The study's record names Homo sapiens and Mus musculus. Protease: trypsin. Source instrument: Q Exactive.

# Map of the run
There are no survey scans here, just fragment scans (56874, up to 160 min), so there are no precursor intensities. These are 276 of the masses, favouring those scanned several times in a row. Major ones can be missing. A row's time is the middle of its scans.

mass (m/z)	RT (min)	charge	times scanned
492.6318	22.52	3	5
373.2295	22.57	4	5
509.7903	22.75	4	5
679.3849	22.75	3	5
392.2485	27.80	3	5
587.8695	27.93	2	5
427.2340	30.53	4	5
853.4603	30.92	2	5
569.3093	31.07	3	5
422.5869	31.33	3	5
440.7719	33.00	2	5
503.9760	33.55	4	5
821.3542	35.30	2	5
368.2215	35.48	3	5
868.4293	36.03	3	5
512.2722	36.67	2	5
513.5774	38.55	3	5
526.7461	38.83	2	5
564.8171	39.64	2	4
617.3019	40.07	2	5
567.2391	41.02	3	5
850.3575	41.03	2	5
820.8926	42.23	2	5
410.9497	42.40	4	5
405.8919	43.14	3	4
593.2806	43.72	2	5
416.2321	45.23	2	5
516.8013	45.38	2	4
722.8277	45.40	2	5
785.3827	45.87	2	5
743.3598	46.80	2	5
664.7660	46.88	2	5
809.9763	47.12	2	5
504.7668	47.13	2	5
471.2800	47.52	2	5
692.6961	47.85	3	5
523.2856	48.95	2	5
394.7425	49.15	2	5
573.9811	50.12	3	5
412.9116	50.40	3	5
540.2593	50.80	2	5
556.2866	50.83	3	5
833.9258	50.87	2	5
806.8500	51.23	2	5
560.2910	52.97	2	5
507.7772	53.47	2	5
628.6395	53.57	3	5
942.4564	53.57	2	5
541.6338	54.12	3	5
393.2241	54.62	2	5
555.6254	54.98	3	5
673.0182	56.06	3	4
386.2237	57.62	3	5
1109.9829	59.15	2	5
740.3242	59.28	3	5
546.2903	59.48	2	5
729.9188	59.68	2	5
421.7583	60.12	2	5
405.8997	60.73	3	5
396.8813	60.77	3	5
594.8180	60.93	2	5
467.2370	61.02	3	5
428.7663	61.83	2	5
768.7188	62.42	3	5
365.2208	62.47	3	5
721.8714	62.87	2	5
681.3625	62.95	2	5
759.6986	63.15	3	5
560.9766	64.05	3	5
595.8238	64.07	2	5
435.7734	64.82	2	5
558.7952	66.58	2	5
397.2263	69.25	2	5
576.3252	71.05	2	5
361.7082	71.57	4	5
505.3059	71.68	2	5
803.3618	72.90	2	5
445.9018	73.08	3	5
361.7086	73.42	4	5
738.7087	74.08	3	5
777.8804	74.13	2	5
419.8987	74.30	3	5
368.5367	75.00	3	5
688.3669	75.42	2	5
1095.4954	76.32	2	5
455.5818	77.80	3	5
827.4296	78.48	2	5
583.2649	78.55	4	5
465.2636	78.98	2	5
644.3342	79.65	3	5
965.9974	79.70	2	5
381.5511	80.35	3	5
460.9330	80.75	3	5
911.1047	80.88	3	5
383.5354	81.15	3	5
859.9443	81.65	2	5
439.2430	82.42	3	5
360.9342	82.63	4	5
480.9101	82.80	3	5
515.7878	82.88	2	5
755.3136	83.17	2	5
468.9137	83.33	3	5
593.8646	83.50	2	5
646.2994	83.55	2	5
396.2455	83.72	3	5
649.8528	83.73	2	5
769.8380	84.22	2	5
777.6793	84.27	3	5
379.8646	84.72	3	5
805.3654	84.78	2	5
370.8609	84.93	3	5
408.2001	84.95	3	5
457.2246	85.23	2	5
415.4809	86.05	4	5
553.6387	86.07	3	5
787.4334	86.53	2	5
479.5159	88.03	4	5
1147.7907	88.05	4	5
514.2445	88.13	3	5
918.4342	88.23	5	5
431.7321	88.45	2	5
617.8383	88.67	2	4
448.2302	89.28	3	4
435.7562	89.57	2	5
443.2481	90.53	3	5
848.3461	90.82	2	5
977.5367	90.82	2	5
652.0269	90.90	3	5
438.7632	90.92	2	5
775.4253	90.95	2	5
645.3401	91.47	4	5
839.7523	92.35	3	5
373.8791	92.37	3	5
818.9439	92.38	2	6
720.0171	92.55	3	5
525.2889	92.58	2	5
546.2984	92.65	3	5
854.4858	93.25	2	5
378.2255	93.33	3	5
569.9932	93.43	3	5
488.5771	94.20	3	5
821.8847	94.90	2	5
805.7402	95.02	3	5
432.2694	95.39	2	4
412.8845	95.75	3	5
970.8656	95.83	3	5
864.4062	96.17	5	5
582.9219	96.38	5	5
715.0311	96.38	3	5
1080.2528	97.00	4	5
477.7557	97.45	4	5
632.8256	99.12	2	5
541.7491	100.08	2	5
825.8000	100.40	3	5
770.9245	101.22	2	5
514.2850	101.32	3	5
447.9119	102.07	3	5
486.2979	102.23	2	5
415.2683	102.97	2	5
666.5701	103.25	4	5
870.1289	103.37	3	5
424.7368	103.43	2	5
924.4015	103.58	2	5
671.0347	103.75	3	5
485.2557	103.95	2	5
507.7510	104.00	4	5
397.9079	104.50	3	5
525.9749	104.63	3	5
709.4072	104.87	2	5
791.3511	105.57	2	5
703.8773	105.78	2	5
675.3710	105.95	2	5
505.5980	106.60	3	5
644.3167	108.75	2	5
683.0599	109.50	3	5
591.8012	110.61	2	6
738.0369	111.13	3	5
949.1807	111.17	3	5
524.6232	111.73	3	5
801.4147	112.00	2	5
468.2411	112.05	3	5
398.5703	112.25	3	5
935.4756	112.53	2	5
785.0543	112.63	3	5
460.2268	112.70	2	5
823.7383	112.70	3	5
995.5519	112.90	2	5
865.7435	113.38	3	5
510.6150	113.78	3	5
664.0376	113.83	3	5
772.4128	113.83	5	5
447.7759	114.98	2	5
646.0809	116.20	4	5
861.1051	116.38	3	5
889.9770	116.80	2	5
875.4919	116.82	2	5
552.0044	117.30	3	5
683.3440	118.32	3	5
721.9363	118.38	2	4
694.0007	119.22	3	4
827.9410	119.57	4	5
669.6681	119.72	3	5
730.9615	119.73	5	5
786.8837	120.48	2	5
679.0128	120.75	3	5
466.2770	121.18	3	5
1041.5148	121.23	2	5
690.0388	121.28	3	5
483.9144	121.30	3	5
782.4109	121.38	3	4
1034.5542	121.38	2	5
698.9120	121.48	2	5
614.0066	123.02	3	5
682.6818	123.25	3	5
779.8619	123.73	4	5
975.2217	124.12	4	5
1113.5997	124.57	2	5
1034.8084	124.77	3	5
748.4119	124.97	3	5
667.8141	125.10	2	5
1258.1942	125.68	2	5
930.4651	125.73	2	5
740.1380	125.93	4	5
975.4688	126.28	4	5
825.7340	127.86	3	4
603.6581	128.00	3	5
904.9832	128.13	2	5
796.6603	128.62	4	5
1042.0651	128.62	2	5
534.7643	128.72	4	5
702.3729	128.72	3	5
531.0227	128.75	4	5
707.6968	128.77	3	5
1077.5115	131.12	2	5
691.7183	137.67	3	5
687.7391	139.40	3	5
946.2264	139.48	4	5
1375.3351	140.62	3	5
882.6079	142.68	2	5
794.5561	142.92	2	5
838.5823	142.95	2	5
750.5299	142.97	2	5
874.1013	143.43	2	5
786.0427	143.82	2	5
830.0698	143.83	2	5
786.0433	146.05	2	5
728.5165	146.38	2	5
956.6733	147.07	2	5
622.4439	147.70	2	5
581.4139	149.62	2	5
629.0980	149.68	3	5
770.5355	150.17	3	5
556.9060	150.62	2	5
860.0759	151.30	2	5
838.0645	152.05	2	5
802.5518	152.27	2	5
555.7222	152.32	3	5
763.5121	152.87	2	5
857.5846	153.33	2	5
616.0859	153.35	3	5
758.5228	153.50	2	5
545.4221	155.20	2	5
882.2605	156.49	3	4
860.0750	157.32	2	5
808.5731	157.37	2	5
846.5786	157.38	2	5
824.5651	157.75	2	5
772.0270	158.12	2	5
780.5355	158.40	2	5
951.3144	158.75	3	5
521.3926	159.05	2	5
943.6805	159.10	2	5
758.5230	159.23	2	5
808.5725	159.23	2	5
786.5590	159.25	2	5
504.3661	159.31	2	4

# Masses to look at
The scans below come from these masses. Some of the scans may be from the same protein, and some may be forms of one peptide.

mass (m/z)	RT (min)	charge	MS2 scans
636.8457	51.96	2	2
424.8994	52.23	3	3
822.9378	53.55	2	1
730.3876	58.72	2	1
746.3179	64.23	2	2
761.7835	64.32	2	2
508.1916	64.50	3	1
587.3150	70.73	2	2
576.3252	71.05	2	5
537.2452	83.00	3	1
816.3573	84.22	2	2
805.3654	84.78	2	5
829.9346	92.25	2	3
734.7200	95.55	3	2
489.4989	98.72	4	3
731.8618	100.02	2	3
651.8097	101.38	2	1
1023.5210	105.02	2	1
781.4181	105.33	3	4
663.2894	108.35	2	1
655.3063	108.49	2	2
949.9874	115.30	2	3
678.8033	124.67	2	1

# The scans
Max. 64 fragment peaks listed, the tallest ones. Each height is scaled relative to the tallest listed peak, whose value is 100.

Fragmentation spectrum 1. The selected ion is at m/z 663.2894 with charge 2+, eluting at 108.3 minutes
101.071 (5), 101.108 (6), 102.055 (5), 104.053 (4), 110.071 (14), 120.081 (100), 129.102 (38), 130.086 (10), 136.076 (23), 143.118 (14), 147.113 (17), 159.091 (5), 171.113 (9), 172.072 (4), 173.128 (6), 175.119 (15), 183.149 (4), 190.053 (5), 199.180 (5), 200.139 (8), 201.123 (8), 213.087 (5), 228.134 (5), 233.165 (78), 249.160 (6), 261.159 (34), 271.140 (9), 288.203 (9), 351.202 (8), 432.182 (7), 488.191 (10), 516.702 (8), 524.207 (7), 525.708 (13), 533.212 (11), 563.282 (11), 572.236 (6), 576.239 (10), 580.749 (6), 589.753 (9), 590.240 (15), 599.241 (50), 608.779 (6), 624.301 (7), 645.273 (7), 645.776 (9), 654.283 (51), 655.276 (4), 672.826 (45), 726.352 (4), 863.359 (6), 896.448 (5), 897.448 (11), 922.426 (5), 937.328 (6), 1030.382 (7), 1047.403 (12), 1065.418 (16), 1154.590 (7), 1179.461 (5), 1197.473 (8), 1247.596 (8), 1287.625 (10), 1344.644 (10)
Identified fragments: no ion series assigned
Call: not identified

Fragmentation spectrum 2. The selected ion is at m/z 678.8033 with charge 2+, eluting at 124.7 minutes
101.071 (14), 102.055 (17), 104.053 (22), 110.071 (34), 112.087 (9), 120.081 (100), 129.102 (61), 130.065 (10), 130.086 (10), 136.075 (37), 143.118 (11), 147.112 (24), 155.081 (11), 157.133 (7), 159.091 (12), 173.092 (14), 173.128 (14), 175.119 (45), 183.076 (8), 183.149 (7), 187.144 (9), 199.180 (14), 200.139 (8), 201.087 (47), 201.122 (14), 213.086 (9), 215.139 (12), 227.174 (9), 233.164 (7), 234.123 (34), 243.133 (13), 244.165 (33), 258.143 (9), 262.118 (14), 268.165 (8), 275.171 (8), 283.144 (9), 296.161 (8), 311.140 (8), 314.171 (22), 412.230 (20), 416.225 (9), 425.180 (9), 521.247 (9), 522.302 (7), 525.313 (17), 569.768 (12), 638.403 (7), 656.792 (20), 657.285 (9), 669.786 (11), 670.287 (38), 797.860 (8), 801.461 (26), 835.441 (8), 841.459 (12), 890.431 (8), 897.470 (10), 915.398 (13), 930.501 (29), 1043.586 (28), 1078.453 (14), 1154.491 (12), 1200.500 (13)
Identified fragments: no ion series assigned
Call: not identified

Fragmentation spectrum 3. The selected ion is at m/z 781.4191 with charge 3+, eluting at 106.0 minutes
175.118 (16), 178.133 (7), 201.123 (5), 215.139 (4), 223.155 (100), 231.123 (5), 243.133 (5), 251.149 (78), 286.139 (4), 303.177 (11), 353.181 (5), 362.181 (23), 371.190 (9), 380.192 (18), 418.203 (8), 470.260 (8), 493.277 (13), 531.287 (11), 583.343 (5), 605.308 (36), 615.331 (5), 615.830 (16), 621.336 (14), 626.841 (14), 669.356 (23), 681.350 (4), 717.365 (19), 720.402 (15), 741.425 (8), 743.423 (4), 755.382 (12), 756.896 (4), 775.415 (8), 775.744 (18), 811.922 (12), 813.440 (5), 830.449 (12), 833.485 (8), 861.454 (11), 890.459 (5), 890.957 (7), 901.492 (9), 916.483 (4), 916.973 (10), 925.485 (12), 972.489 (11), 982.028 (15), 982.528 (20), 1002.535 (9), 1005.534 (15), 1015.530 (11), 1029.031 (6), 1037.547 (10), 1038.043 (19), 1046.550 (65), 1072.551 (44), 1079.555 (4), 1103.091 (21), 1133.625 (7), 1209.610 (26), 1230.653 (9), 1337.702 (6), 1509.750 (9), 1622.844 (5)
Identified fragments:
175.118 y1
215.139 internal IE-CO
223.155 a2
243.133 internal IE
251.149 b2
286.139 internal LGD
353.181 internal EIQ-H2O
362.181 b3-H2O
371.190 internal EIQ
380.192 b3
418.203 y3
470.260 internal EIQV
493.277 b4
531.287 y4
605.308 y10 2+
621.336 b5
626.841 b11-H2O 2+
669.356 y11 2+
717.365 y5
720.402 b6
755.382 y13 2+
756.896 b14 2+
775.415 p-H2O 3+
775.744 p-NH3 3+
811.922 y14 2+
813.440 b15 2+
830.449 y6
833.485 b7
861.454 y15 2+
901.492 y7
916.483 y16-H2O 2+
916.973 y16-NH3 2+
925.485 y16 2+
982.028 y17 2+
982.528 y17 2+ 13C
1005.534 b9
1015.530 y8
1037.547 y18-H2O 2+
1038.043 y18-NH3 2+
1046.550 y18 2+
1072.551 y9
1103.091 y19 2+
1133.625 b10
1209.610 y10
1337.702 y11
1509.750 y13
1622.844 y14
Call: HIEIQVLGDKHGNALWLNER
P(correct): 99%

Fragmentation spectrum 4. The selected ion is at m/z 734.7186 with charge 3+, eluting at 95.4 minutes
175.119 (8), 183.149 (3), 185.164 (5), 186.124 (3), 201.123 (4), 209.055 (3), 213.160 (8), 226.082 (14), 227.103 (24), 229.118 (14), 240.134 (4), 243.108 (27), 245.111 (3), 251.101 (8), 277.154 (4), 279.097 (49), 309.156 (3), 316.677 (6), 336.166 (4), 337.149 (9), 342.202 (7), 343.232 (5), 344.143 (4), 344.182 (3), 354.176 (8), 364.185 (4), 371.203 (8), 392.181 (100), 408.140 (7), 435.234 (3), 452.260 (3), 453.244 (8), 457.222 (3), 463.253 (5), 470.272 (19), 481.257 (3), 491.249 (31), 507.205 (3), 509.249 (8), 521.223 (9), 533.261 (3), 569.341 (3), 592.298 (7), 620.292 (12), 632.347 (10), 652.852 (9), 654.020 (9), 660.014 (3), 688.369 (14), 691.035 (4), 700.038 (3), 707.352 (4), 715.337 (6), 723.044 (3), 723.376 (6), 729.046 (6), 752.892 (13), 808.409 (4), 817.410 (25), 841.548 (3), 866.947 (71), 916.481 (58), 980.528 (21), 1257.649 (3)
Identified fragments:
175.119 y1
201.123 internal SI
226.082 b2-NH3
229.118 internal VE
243.108 b2
316.677 y5 2+
354.176 b3-NH3
371.203 b3
452.260 b4-H2O
453.244 b4-NH3
470.272 b4
533.261 b10-NH3 2+
569.341 b5
632.347 y5
652.852 y11 2+
654.020 y17 3+
688.369 y12 2+
729.046 p-NH3 3+
752.892 y13 2+
808.409 y14-H2O 2+
817.410 y14 2+
866.947 y15 2+
916.481 y16 2+
980.528 y17 2+
Call: NQKVVEEAPSIFLDAETRR
P(correct): 99%

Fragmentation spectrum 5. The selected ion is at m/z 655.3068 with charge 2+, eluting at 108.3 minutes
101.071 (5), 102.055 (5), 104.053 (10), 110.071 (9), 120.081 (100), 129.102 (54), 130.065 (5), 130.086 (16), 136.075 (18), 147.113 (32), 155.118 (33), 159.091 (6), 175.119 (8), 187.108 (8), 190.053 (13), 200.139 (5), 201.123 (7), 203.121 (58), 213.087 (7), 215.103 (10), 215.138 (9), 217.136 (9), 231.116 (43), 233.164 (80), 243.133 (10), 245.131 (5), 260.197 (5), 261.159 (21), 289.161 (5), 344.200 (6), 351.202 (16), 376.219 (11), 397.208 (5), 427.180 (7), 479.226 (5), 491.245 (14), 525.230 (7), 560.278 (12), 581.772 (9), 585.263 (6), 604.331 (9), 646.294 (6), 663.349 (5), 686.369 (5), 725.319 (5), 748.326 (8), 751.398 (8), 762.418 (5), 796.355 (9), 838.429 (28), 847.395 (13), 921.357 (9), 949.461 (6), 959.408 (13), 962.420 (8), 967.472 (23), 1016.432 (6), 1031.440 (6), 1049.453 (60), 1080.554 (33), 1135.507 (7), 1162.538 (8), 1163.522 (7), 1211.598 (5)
Identified fragments:
120.081 immonium F
129.102 y1-H2O
130.086 y1-NH3
136.075 immonium Y
147.113 y1
187.108 internal DV-CO
201.123 internal LS
215.103 internal DV
233.164 a2
261.159 b2
351.202 y3
525.230 y9 2+
581.772 y10 2+
585.263 y5
646.294 p-H2O 2+
748.326 y6
847.395 y7
959.408 b8
962.420 y8
1016.432 b9
1031.440 y9-H2O
1049.453 y9
1162.538 y10
Call: FLSDVYPDGFK with a sodium ion in place of a proton (+21.982 Da) (unlocalised)
P(correct): 90%

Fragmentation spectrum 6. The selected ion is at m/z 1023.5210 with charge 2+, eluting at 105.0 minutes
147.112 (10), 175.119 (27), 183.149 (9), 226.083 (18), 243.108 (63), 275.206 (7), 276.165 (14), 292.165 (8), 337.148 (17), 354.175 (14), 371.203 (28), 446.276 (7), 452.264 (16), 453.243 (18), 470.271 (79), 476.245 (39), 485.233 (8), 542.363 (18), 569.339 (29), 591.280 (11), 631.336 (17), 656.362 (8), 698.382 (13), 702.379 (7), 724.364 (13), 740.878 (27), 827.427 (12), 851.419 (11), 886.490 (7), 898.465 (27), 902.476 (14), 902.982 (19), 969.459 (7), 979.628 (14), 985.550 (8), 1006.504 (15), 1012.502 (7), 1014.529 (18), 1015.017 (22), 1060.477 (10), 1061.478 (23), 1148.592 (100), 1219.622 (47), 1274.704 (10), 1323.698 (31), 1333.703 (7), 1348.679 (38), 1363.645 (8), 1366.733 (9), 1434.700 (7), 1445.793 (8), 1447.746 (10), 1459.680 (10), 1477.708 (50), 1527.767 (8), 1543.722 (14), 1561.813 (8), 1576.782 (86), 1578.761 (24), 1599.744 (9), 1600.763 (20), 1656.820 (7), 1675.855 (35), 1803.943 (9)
Relative to scan 4, the neutral mass is about 156.11 Da lighter. The peaks in common include scan 4's b2, b3, b4, b5 and y1. Moved by the same mass, divided by the ion's charge: scan 4's y5 to 476.245 (y4 here), y17 2+ to 902.476 (y16 2+ here).
Identified fragments:
175.119 y1
226.083 b2-NH3
243.108 b2
276.165 y2
354.175 b3-NH3
371.203 b3
452.264 b4-H2O
453.243 b4-NH3
470.271 b4
476.245 y4
569.339 b5
698.382 b6
827.427 b7
851.419 y7
898.465 b8
902.476 y16 2+
902.982 y16 2+ 13C
1014.529 p-H2O 2+
1015.017 p-NH3 2+
1148.592 y10
1219.622 y11
1348.679 y12
1477.708 y13
1576.782 y14
1675.855 y15
1803.943 y16
Call: NQKVVEEAPSIFLDAETR
P(correct): 90%

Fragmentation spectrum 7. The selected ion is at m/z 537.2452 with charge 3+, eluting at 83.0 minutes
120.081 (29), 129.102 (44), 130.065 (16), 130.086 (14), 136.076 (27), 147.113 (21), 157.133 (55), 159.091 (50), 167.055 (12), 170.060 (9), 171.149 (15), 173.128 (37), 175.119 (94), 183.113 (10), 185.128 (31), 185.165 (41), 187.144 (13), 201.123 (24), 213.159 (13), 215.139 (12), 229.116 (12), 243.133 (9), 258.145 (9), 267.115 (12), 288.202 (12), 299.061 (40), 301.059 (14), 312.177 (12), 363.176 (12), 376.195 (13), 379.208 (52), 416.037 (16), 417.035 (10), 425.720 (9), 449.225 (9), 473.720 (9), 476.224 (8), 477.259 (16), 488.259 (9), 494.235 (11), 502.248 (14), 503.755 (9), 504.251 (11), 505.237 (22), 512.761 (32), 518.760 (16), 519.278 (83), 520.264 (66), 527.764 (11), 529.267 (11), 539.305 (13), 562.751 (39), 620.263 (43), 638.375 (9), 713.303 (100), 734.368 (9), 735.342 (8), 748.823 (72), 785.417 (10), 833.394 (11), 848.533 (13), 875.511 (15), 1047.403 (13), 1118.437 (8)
Identified fragments:
120.081 immonium F
157.133 a2
159.091 immonium W
175.119 y1
185.128 b2
376.195 y6 2+
379.208 y3
476.224 y4-H2O
494.235 y4
505.237 y8 2+
562.751 y9 2+
620.263 y10 2+
713.303 y11 2+
748.823 y12 2+
Call: IAWDDEETRDGFR
P(correct): 99%

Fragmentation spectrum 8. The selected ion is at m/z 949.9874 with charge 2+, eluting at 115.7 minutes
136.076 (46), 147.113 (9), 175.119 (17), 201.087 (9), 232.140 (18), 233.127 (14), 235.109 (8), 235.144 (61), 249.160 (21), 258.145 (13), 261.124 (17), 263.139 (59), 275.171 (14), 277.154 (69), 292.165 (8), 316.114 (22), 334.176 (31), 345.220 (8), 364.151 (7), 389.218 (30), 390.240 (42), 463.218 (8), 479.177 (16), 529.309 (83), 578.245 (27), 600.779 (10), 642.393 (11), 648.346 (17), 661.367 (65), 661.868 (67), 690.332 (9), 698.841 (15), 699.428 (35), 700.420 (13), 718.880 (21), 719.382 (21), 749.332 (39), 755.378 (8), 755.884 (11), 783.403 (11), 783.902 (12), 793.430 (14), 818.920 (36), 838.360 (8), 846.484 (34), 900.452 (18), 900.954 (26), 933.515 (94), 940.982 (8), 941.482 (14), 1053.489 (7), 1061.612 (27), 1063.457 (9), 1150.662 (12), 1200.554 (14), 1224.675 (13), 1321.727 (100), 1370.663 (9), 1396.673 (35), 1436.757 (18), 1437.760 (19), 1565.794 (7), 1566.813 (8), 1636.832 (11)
Identified fragments:
136.076 immonium Y
175.119 y1
201.087 internal AE
232.140 y2
233.127 internal PY-CO
235.109 internal YA
235.144 a2
258.145 internal SIG
261.124 internal PY
263.139 b2
292.165 internal YK
316.114 internal AED
334.176 b3
345.220 y3
364.151 internal YAE
389.218 internal PYK
463.218 b4
479.177 internal YAED
529.309 y5
578.245 b5
600.779 b10 2+
642.393 y6
661.367 y12 2+
661.868 y12 2+ 13C
718.880 y13 2+
719.382 y13 2+ 13C
783.403 y14 2+
783.902 y14 2+ 13C
818.920 y15 2+
838.360 b7
846.484 y8
900.452 y16 2+
900.954 y16 2+ 13C
933.515 y9
940.982 p-H2O 2+
941.482 p-H2O 2+ 13C
1053.489 b9
1061.612 y10
1200.554 b10
1224.675 y11
1321.727 y12
1370.663 b12
1436.757 y13
1437.760 y13 13C
1565.794 y14
1636.832 y15
Call: VYAEDPYKSFGLPSIGR
P(correct): 99%

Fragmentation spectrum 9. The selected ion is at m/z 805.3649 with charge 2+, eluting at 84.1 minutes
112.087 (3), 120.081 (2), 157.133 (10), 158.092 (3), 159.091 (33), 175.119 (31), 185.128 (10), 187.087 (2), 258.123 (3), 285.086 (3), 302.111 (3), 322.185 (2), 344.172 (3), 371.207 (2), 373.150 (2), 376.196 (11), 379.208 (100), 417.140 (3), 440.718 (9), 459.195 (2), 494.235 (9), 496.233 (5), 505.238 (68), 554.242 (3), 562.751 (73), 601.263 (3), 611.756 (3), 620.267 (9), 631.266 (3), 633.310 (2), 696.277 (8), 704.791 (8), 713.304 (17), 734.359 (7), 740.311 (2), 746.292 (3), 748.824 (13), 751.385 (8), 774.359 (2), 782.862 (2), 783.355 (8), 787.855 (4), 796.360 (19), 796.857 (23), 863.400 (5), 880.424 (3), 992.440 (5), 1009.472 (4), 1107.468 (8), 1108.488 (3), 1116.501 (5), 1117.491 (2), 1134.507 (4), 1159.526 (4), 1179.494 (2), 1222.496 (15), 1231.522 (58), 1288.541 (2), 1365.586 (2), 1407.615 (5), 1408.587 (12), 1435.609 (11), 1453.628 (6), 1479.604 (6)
Same neutral mass as scan 7, in a different charge state. Shared peaks include scan 7's y3, y4, y6 2+, y8 2+, y9 2+, y10 2+, y11 2+ and y12 2+.
Identified fragments:
112.087 immonium R-NH3
120.081 immonium F
157.133 a2
158.092 y1-NH3
159.091 immonium W
175.119 y1
185.128 b2
258.123 internal AW
302.111 internal WD
322.185 y2
371.207 b3
373.150 internal AWD
376.196 y6 2+
379.208 y3
417.140 internal WDD
440.718 y7 2+
494.235 y4
496.233 y8-H2O 2+
505.238 y8 2+
554.242 y9-NH3 2+
562.751 y9 2+
601.263 b5
611.756 y10-NH3 2+
620.267 y10 2+
633.310 y5-NH3
704.791 y11-NH3 2+
713.304 y11 2+
734.359 y6-NH3
740.311 y12-NH3 2+
748.824 y12 2+
751.385 y6
796.360 p-H2O 2+
796.857 p-NH3 2+
863.400 y7-NH3
880.424 y7
992.440 y8-NH3
1009.472 y8
1107.468 y9-NH3
1116.501 b9
1222.496 y10-NH3
1231.522 b10
1288.541 b11
1407.615 a12
1408.587 y11-NH3
1435.609 b12
1479.604 y12-NH3
Call: IAWDDEETRDGFR
P(correct): 99%

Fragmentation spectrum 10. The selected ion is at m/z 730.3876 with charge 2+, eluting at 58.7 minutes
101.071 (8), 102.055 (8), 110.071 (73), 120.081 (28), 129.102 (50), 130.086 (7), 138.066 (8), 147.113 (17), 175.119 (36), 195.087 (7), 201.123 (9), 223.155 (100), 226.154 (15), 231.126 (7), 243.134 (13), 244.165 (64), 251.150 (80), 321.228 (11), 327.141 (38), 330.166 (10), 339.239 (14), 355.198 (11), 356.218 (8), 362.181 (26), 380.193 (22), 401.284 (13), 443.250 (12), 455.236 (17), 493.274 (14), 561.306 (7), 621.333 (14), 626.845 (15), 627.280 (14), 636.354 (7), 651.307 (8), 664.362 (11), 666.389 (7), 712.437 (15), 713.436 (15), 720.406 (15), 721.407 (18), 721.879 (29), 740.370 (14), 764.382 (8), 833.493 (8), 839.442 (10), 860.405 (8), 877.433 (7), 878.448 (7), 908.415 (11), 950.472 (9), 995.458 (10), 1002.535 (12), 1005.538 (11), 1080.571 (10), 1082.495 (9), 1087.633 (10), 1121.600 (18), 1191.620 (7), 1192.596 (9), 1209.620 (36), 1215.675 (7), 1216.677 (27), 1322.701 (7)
Against scan 3, this peptide measures about 882.47 Da lighter. Shared peaks include that scan's b2, b3, b4, b5, b6, b7 and b9. Moved by the same mass: scan 3's y10 to 327.141 (y3 here), y11 to 455.236 (y4 here), y13 to 627.280 (y6 here), y14 to 740.370 (y7 here).
Identified fragments:
101.071 immonium Q
102.055 immonium E
110.071 immonium H
195.087 internal HG
223.155 a2
243.134 internal IE
251.150 b2
327.141 y3
356.218 internal IEI
362.181 b3-H2O
380.193 b3
455.236 y4
493.274 b4
621.333 b5
626.845 b11-H2O 2+
627.280 y6
664.362 b12 2+
720.406 b6
721.879 p-NH3 2+
740.370 y7
833.493 b7
839.442 y8
950.472 y9-NH3
1005.538 b9
1080.571 y10
1191.620 y11-H2O
1192.596 y11-NH3
1209.620 y11
1322.701 y12
Call: HIEIQVLGDKHGN
P(correct): 99%

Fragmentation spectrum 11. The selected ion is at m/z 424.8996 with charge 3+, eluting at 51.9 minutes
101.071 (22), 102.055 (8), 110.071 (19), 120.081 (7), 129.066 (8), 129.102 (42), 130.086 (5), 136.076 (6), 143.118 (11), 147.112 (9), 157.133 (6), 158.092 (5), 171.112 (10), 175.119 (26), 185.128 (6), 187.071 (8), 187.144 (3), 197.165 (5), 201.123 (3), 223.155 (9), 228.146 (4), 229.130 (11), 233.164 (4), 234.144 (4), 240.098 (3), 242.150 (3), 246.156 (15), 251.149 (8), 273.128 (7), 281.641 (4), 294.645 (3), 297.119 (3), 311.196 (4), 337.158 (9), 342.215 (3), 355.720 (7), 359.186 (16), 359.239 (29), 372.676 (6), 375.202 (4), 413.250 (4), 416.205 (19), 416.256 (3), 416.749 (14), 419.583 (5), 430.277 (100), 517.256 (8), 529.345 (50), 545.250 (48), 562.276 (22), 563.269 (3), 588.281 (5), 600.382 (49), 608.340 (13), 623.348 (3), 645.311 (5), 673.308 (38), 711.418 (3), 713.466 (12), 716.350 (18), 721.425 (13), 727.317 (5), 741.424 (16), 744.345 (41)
Identified fragments:
101.071 immonium Q
102.055 immonium E
143.118 internal AV-CO
157.133 internal AL-CO
158.092 y1-NH3
171.112 internal AV
175.119 y1
185.128 internal AL
187.071 internal GE
228.146 b2
229.130 y2-NH3
242.150 internal AVA
246.156 y2
273.128 b5 2+
337.158 b6 2+
342.215 y3-NH3
359.186 b3
359.239 y3
372.676 b7 2+
413.250 y4-NH3
416.205 b4
430.277 y4
517.256 a5
529.345 y5
545.250 b5
600.382 y6
645.311 a6
673.308 b6
711.418 y7-NH3
716.350 a7
727.317 b7-NH3
744.345 b7
Call: RAMGEQAVALAR
P(correct): 99%

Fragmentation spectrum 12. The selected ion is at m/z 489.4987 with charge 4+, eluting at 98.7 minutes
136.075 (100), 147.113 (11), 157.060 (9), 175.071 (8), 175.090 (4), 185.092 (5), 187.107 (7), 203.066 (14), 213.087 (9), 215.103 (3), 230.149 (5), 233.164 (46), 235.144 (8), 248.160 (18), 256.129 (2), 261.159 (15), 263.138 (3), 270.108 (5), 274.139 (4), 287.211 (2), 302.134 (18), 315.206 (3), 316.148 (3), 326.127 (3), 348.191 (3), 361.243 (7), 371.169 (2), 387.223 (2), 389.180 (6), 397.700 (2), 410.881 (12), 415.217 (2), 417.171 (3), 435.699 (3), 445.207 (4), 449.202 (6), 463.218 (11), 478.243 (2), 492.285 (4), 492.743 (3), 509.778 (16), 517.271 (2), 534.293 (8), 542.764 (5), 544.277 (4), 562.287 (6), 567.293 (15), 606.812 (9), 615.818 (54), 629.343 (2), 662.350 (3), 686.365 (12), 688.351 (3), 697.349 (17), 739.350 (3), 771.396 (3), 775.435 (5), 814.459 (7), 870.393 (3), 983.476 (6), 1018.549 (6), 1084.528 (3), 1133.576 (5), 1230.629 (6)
Relative to scan 5, this peptide measures about 645.37 Da heavier. The peaks in common include that scan's b2 and y1. Shifted by that mass: scan 5's y5 to 1230.629 (y11 here).
Identified fragments:
136.075 immonium Y
147.113 y1
175.071 internal SD-CO
185.092 internal PD-CO
187.107 internal DV-CO
203.066 internal SD
213.087 internal PD
215.103 internal DV
230.149 y2-H2O
233.164 a2
235.144 internal VY-CO
248.160 y2
261.159 b2
263.138 internal VY
270.108 internal PDG
302.134 internal SDV
316.148 internal LSD
326.127 internal GHM
348.191 b3
361.243 y3
410.881 y11 3+
415.217 internal LSDV
445.207 b4-H2O
463.218 b4
492.285 y4
509.778 y9 2+
534.293 a5
544.277 b5-H2O
562.287 b5
567.293 y10 2+
606.812 y11-H2O 2+
615.818 y11 2+
629.343 y5
686.365 y6
697.349 y12 2+
814.459 y7
1018.549 y9
1133.576 y10
1230.629 y11
Call: FLSDVYPDGFKGHMLTK
P(correct): 99%

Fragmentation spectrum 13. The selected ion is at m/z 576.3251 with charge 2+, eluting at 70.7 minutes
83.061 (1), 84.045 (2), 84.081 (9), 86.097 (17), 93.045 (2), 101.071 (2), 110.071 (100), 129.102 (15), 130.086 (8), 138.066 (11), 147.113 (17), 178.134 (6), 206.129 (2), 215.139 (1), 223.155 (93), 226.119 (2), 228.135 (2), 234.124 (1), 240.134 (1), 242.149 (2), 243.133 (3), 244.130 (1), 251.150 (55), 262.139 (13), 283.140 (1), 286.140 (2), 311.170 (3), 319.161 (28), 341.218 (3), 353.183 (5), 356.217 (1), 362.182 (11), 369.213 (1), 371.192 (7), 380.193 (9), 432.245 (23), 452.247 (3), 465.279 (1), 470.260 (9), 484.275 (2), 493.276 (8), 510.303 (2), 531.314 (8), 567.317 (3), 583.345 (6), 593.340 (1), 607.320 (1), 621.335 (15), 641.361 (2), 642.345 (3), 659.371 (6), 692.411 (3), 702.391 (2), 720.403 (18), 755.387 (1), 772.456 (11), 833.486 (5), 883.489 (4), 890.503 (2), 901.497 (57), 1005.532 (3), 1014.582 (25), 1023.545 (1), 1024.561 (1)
Compared with scan 10, this peptide measures about 308.12 Da lighter. Shared peaks include scan 10's b2, b3, b4, b5, b6, b7 and b9. Moved by the same mass: scan 10's y4 to 147.113 (y1 here), y6 to 319.161 (y3 here), y7 to 432.245 (y4 here), y8 to 531.314 (y5 here), y10 to 772.456 (y7 here).
Identified fragments:
84.045 immonium E-H2O
84.081 immonium K-NH3
86.097 immonium L/I
101.071 immonium Q
110.071 immonium H
129.102 y1-H2O
130.086 y1-NH3
147.113 y1
215.139 internal IE-CO
223.155 a2
228.135 internal QV
242.149 internal IQ
243.133 internal IE
244.130 y2-H2O
251.150 b2
262.139 y2
286.140 internal LGD
311.170 b5 2+
319.161 y3
341.218 internal IQV
353.183 internal EIQ-H2O
356.217 internal IEI
362.182 b3-H2O
371.192 internal EIQ
380.193 b3
432.245 y4
465.279 a4
470.260 internal EIQV
484.275 internal IEIQ
493.276 b4
531.314 y5
567.317 p-H2O 2+
593.340 a5
621.335 b5
641.361 y6-H2O
642.345 y6-NH3
659.371 y6
692.411 a6
702.391 b6-H2O
720.403 b6
772.456 y7
833.486 b7
883.489 y8-H2O
890.503 b8
901.497 y8
1005.532 b9
1014.582 y9
Call: HIEIQVLGDK
P(correct): 99%

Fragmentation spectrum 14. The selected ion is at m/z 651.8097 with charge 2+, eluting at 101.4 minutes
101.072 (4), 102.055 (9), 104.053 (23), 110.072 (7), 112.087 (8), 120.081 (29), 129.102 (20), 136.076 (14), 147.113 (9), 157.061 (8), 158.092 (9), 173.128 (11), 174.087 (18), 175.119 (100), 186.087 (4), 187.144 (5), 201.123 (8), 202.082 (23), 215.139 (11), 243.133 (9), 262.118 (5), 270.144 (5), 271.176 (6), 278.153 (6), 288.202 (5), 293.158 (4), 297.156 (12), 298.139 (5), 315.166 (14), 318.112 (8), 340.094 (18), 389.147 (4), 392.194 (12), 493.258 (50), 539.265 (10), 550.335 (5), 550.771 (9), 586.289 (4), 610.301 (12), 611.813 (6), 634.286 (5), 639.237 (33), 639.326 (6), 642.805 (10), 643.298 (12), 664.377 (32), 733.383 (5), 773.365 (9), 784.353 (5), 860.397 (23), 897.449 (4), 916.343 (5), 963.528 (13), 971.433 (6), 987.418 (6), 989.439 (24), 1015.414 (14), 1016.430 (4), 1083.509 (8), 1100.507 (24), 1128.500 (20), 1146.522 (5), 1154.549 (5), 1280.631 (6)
Identified fragments:
104.053 immonium M
112.087 immonium R-NH3
136.076 immonium Y
158.092 y1-NH3
175.119 y1
271.176 y2-NH3
288.202 y2
340.094 b3
550.335 y4
550.771 y9 2+
586.289 y10 2+
639.237 b6
642.805 p-H2O 2+
643.298 p-NH3 2+
664.377 y5
916.343 b8
963.528 y8
987.418 a9
1015.414 b9
1083.509 y9-NH3
1100.507 a10
1128.500 b10
1154.549 y10-NH3
Call: MADALDNYVIR with a sodium ion in place of a proton (+21.982 Da) (unlocalised)
P(correct): 90%

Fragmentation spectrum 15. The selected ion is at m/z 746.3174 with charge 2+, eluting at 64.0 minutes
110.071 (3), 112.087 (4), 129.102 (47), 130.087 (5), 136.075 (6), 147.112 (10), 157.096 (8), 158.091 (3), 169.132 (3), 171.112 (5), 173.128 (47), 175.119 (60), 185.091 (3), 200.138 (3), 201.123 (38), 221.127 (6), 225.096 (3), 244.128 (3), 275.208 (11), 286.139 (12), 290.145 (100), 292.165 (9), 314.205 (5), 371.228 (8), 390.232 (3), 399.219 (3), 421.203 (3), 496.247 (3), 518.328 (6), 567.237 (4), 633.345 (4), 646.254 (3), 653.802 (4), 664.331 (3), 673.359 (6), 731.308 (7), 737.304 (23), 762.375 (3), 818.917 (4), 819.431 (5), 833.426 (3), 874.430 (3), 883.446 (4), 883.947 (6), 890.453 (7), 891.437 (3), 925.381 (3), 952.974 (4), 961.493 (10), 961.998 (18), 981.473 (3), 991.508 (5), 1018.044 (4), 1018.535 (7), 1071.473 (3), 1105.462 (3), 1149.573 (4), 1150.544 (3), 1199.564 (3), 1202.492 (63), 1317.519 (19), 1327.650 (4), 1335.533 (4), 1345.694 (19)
Identified fragments: no ion series assigned
Call: not identified

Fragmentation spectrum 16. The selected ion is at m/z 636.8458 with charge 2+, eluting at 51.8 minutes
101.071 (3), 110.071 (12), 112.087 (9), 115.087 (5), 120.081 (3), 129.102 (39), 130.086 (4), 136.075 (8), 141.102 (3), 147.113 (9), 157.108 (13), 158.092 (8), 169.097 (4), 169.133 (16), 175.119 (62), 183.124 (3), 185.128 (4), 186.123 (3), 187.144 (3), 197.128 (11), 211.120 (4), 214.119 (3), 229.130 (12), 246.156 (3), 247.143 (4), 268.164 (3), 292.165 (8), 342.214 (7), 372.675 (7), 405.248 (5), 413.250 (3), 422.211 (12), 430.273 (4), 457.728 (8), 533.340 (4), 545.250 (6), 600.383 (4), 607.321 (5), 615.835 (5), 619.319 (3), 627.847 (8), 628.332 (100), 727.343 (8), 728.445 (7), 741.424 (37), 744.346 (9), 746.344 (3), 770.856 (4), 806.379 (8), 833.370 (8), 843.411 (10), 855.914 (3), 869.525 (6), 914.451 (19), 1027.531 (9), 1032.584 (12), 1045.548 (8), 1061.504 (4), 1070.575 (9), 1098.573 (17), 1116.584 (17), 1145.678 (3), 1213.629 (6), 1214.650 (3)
The same neutral mass as scan 11, in a different charge state and at about the same time. Recurring here: scan 11's b5, b7, b7 2+, y1, y2, y4 and y6.
Identified fragments:
101.071 immonium Q
112.087 immonium R-NH3
157.108 y1-H2O
158.092 y1-NH3
175.119 y1
185.128 internal AL
211.120 b2-NH3
229.130 y2-NH3
246.156 y2
342.214 y3-NH3
372.675 b7 2+
413.250 y4-NH3
422.211 b8 2+
430.273 y4
457.728 b9 2+
545.250 b5
600.383 y6
628.332 p-NH3 2+
728.445 y7
744.346 b7
843.411 b8
914.451 b9
1027.531 b10
1045.548 y10
1070.575 a11
1098.573 b11
1116.584 y11
Call: RAMGEQAVALAR
P(correct): 99%

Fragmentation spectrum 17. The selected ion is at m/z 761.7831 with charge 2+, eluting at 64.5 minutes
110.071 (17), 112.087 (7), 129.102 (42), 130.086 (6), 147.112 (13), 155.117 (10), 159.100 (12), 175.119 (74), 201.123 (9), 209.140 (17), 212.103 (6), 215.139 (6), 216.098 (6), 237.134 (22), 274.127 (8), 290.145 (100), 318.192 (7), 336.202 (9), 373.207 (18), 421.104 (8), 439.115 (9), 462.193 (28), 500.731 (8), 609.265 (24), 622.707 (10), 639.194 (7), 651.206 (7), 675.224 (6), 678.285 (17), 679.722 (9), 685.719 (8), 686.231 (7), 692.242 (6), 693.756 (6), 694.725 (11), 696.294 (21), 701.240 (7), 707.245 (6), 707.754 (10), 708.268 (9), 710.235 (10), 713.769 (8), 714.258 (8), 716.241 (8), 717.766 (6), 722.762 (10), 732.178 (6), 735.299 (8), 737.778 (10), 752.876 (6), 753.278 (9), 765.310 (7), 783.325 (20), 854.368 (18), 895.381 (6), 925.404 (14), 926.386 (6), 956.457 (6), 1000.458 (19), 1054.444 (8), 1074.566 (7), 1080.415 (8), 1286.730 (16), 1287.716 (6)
Identified fragments:
112.087 immonium R-NH3
175.119 y1
201.123 b2
216.098 internal SQ
290.145 y2
462.193 y4
609.265 y5
678.285 y6-H2O
696.294 y6
765.310 y7-H2O
783.325 y7
854.368 y8
925.404 y9
Call: LSSQEAASSFGDDR, carrying an iron(III) ion in place of three protons (+52.911 Da) at an undetermined site
P(correct): 90%

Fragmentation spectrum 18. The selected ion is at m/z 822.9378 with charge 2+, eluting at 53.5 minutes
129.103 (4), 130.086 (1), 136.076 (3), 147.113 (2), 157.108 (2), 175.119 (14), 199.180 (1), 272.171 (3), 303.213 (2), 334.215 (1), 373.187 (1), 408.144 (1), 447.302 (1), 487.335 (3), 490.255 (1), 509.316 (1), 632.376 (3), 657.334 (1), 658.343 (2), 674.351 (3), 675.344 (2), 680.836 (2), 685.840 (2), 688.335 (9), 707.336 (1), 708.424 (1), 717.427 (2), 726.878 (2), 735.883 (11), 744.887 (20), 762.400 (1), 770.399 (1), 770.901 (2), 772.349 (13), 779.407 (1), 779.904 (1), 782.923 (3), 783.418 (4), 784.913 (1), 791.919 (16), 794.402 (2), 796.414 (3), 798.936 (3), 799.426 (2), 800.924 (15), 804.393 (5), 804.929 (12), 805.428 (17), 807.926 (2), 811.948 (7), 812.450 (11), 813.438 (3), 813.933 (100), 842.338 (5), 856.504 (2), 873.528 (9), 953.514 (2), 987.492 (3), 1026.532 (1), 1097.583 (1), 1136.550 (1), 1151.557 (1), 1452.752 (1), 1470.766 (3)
Identified fragments:
136.076 immonium Y
157.108 y1-H2O
175.119 y1
199.180 a2
303.213 y2
487.335 y4
717.427 y6
726.878 b13-H2O 2+
735.883 b13 2+
772.349 b7
813.933 p-H2O 2+
856.504 y7-NH3
873.528 y7
1452.752 b13-H2O
1470.766 b13
Call: LITYGSDRTEALKR and a sodium ion in place of a proton (+21.982 Da), position not fixed by the fragments
P(correct): 40%

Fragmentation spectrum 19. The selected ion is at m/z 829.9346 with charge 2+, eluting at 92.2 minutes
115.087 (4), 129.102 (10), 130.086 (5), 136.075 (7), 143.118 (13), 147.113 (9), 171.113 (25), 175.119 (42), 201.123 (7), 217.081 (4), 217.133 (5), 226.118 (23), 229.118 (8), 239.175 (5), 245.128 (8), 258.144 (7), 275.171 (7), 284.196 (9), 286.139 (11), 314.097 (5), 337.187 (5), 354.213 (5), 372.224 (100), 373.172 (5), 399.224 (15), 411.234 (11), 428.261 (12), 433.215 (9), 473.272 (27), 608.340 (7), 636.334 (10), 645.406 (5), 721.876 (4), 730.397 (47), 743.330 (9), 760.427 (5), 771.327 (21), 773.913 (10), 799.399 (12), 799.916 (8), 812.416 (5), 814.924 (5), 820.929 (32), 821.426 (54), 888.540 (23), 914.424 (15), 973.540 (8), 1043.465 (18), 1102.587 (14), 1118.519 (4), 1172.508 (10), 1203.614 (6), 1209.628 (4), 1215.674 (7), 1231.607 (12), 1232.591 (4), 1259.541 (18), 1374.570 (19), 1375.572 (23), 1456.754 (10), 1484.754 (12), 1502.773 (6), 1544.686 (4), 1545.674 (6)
Identified fragments:
136.075 immonium Y
175.119 y1
201.123 b2
411.234 y4-NH3
428.261 y4
743.330 a6
771.327 b6
820.929 p-H2O 2+
821.426 p-NH3 2+
888.540 y8
1118.519 b9
1203.614 a10
1231.607 b10
1456.754 a13
1484.754 b13
Call: LSQYQEPLHLPGVR, carrying a sodium ion in place of a proton (+21.982 Da) at an undetermined site
P(correct): 20%
Alternative assignments: LSQYQEPIHLPGVR with a sodium ion in place of a proton (+21.982 Da) (unlocalised), 20%
I/L variants: identical fragment masses.

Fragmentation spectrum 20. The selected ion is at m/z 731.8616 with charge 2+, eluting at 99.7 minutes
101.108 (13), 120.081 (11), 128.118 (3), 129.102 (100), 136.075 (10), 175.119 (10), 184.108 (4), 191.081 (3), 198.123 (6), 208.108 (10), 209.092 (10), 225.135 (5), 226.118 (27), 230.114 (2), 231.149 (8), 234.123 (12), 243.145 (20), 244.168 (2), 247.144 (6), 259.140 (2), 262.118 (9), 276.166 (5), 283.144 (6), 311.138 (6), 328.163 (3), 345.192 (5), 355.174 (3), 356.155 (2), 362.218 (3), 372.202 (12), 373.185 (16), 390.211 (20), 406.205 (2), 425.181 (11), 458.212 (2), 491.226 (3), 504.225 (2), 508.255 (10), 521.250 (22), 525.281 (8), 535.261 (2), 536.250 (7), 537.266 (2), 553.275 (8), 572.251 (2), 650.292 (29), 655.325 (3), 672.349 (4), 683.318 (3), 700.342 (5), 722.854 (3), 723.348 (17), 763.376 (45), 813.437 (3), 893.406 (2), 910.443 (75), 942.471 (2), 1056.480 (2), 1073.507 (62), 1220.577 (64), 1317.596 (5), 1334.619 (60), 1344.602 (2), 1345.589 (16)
Identified fragments:
101.108 a1
120.081 immonium F
136.075 immonium Y
175.119 y1
225.135 b2-H2O
226.118 b2-NH3
234.123 internal NF-CO
243.145 b2
259.140 y2-NH3
262.118 internal NF
276.166 y2
283.144 internal FY-CO
311.138 internal FY
362.218 a3
372.202 b3-H2O
373.185 b3-NH3
390.211 b3
425.181 internal NFY
504.225 y4-NH3
521.250 y4
525.281 a4
535.261 b4-H2O
536.250 b4-NH3
553.275 b4
572.251 internal NFYF
650.292 y5
672.349 a5
683.318 b5-NH3
700.342 b5
722.854 p-H2O 2+
723.348 p-NH3 2+
763.376 y6
910.443 y7
942.471 b7
1056.480 b8-NH3
1073.507 b8
1220.577 y9
1317.596 y10-NH3
1334.619 y10
Call: KNFYFLEMNTR
P(correct): 99%

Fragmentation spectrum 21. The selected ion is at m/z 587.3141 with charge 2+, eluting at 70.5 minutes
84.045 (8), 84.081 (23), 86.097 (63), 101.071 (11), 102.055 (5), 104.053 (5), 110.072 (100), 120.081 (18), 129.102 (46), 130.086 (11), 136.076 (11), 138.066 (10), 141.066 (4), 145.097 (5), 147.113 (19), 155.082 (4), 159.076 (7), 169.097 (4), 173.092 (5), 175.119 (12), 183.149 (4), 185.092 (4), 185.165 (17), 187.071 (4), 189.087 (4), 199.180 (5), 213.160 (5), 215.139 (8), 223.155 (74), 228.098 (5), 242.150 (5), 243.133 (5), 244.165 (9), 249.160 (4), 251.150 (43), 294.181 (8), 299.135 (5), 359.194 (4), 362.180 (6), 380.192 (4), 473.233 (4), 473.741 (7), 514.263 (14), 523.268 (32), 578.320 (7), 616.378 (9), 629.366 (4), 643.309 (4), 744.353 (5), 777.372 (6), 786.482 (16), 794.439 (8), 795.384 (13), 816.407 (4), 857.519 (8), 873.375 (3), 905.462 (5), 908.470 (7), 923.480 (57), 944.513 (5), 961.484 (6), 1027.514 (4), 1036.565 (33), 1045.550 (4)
Identified fragments:
84.045 immonium E-H2O
84.081 immonium K-NH3
86.097 immonium L/I
101.071 immonium Q
102.055 immonium E
110.072 immonium H
129.102 y1-H2O
130.086 y1-NH3
147.113 y1
185.165 internal VL-CO
213.160 internal VL
215.139 internal IE-CO
223.155 a2
242.150 internal IQ
243.133 internal IE
251.150 b2
362.180 b3-H2O
380.192 b3
514.263 b9 2+
794.439 y7
905.462 y8-H2O
923.480 y8
1027.514 b9
1036.565 y9
Call: HIEIQVLGDK and a sodium ion in place of a proton (+21.982 Da), position not fixed by the fragments
P(correct): 40%

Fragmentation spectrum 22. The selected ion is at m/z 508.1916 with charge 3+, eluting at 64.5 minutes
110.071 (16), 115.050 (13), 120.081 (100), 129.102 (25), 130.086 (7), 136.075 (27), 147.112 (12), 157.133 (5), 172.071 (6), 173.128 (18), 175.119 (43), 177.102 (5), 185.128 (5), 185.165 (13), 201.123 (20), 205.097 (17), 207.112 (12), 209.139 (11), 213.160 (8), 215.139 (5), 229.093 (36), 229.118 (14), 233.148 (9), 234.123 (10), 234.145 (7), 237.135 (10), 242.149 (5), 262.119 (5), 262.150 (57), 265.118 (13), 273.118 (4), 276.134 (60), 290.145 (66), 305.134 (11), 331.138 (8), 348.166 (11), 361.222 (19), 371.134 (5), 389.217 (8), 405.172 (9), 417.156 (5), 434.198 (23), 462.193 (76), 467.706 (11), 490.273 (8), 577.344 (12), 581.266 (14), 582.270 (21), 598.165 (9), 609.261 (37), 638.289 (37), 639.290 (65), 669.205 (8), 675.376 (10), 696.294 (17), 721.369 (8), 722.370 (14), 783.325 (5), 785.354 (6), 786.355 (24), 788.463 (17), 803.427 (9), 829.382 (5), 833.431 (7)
Same neutral mass as scan 17, in a different charge state and at about the same time. Recurring here: that scan's b2, y1, y2, y4, y5, y6 and y7.
Identified fragments:
120.081 immonium F
173.128 a2
175.119 y1
201.123 b2
273.118 y2-NH3
290.145 y2
305.134 y5 2+
405.172 y3
462.193 y4
598.165 b5
609.261 y5
669.205 b6
696.294 y6
783.325 y7
Call: LSSQEAASSFGDDR with an iron(III) ion in place of three protons (+52.911 Da); the site is not settled
P(correct): 90%

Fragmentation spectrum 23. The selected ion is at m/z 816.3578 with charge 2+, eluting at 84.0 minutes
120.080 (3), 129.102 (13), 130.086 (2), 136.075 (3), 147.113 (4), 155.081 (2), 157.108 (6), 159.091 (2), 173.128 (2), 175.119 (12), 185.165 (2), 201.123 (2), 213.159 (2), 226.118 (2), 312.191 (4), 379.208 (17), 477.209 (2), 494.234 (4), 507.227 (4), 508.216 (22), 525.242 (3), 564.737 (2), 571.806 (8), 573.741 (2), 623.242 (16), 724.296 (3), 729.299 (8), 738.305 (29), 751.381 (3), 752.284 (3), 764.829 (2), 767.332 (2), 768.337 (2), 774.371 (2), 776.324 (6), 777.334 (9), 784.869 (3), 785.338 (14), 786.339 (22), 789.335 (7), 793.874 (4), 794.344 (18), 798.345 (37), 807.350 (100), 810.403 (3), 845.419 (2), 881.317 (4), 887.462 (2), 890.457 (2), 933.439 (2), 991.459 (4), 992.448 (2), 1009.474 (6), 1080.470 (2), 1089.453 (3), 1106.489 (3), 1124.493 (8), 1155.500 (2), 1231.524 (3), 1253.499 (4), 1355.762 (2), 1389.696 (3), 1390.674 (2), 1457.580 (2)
Relative to scan 9, the neutral mass is about 21.99 Da heavier. Shared peaks include that scan's y1, y3, y4, y6 and y8. Moved by the same mass, divided by the ion's charge: scan 9's b5 to 623.242, b10 to 1253.499, b12 to 1457.580, y11 2+ to 724.296.
Identified fragments:
120.080 immonium F
157.108 y1-H2O
159.091 immonium W
175.119 y1
379.208 y3
477.209 y4-NH3
494.234 y4
508.216 b4
623.242 b5
724.296 y11 2+
729.299 b12 2+
751.381 y6
752.284 b6
807.350 p-H2O 2+
991.459 y8-H2O
992.448 y8-NH3
1009.474 y8
1106.489 y9-H2O
1124.493 y9
1253.499 b10
1457.580 b12
Call: IAWDDEETRDGFR and a sodium ion in place of a proton (+21.982 Da), position not fixed by the fragments
P(correct): 90%

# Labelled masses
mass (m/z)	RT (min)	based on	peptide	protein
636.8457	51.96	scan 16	RAMGEQAVALAR	PCCA
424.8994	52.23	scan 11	RAMGEQAVALAR	PCCA
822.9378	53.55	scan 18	LITYGSDRTEALKR with a sodium ion in place of a proton (+21.982 Da) (unlocalised) (only a guess)	PCCA, if the peptide is right
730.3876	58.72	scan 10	HIEIQVLGDKHGN	PCCA
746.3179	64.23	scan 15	not assigned	-
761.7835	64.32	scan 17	LSSQEAASSFGDDR + an iron(III) ion in place of three protons (+52.911 Da) (site open)	PCCA
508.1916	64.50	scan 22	LSSQEAASSFGDDR with an iron(III) ion in place of three protons (+52.911 Da); the site is not settled	PCCA
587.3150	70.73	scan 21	HIEIQVLGDK and a sodium ion in place of a proton (+21.982 Da), position not fixed by the fragments (only a guess)	PCCA, if the peptide is right
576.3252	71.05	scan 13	HIEIQVLGDK	PCCA
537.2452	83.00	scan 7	IAWDDEETRDGFR	PCCA
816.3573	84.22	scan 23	IAWDDEETRDGFR with a sodium ion in place of a proton (+21.982 Da) (unlocalised)	PCCA
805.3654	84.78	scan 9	IAWDDEETRDGFR	PCCA
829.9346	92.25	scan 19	LSQYQEPLHLPGVR with a sodium ion in place of a proton (+21.982 Da); the site is not settled (only a guess)	PCCA, if the peptide is right
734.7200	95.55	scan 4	NQKVVEEAPSIFLDAETRR	PCCA
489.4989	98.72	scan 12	FLSDVYPDGFKGHMLTK	PCCA
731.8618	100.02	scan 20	KNFYFLEMNTR	PCCA
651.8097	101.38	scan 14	MADALDNYVIR + a sodium ion in place of a proton (+21.982 Da) (site open)	PCCA
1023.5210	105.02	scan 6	NQKVVEEAPSIFLDAETR	PCCA
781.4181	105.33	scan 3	HIEIQVLGDKHGNALWLNER	PCCA
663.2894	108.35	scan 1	not assigned	-
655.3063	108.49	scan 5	FLSDVYPDGFK with a sodium ion in place of a proton (+21.982 Da); the site is not settled	PCCA
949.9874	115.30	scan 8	VYAEDPYKSFGLPSIGR	PCCA
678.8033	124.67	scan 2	not assigned	-

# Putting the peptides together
- Scans 3, 4, 5, 6, 7, 8, 9, 10, 11, 12, 13, 14, 16, 17, 20, 22 and 23: 13 peptides of Propionyl-CoA carboxylase alpha chain, mitochondrial (PCCA, P05165). These scans cover residues 231-257, 269-288, 296-325, 343-353, 400-416, 466-476 and 503-519 of its 728 residues. Scans 18, 19 and 21 may belong here too.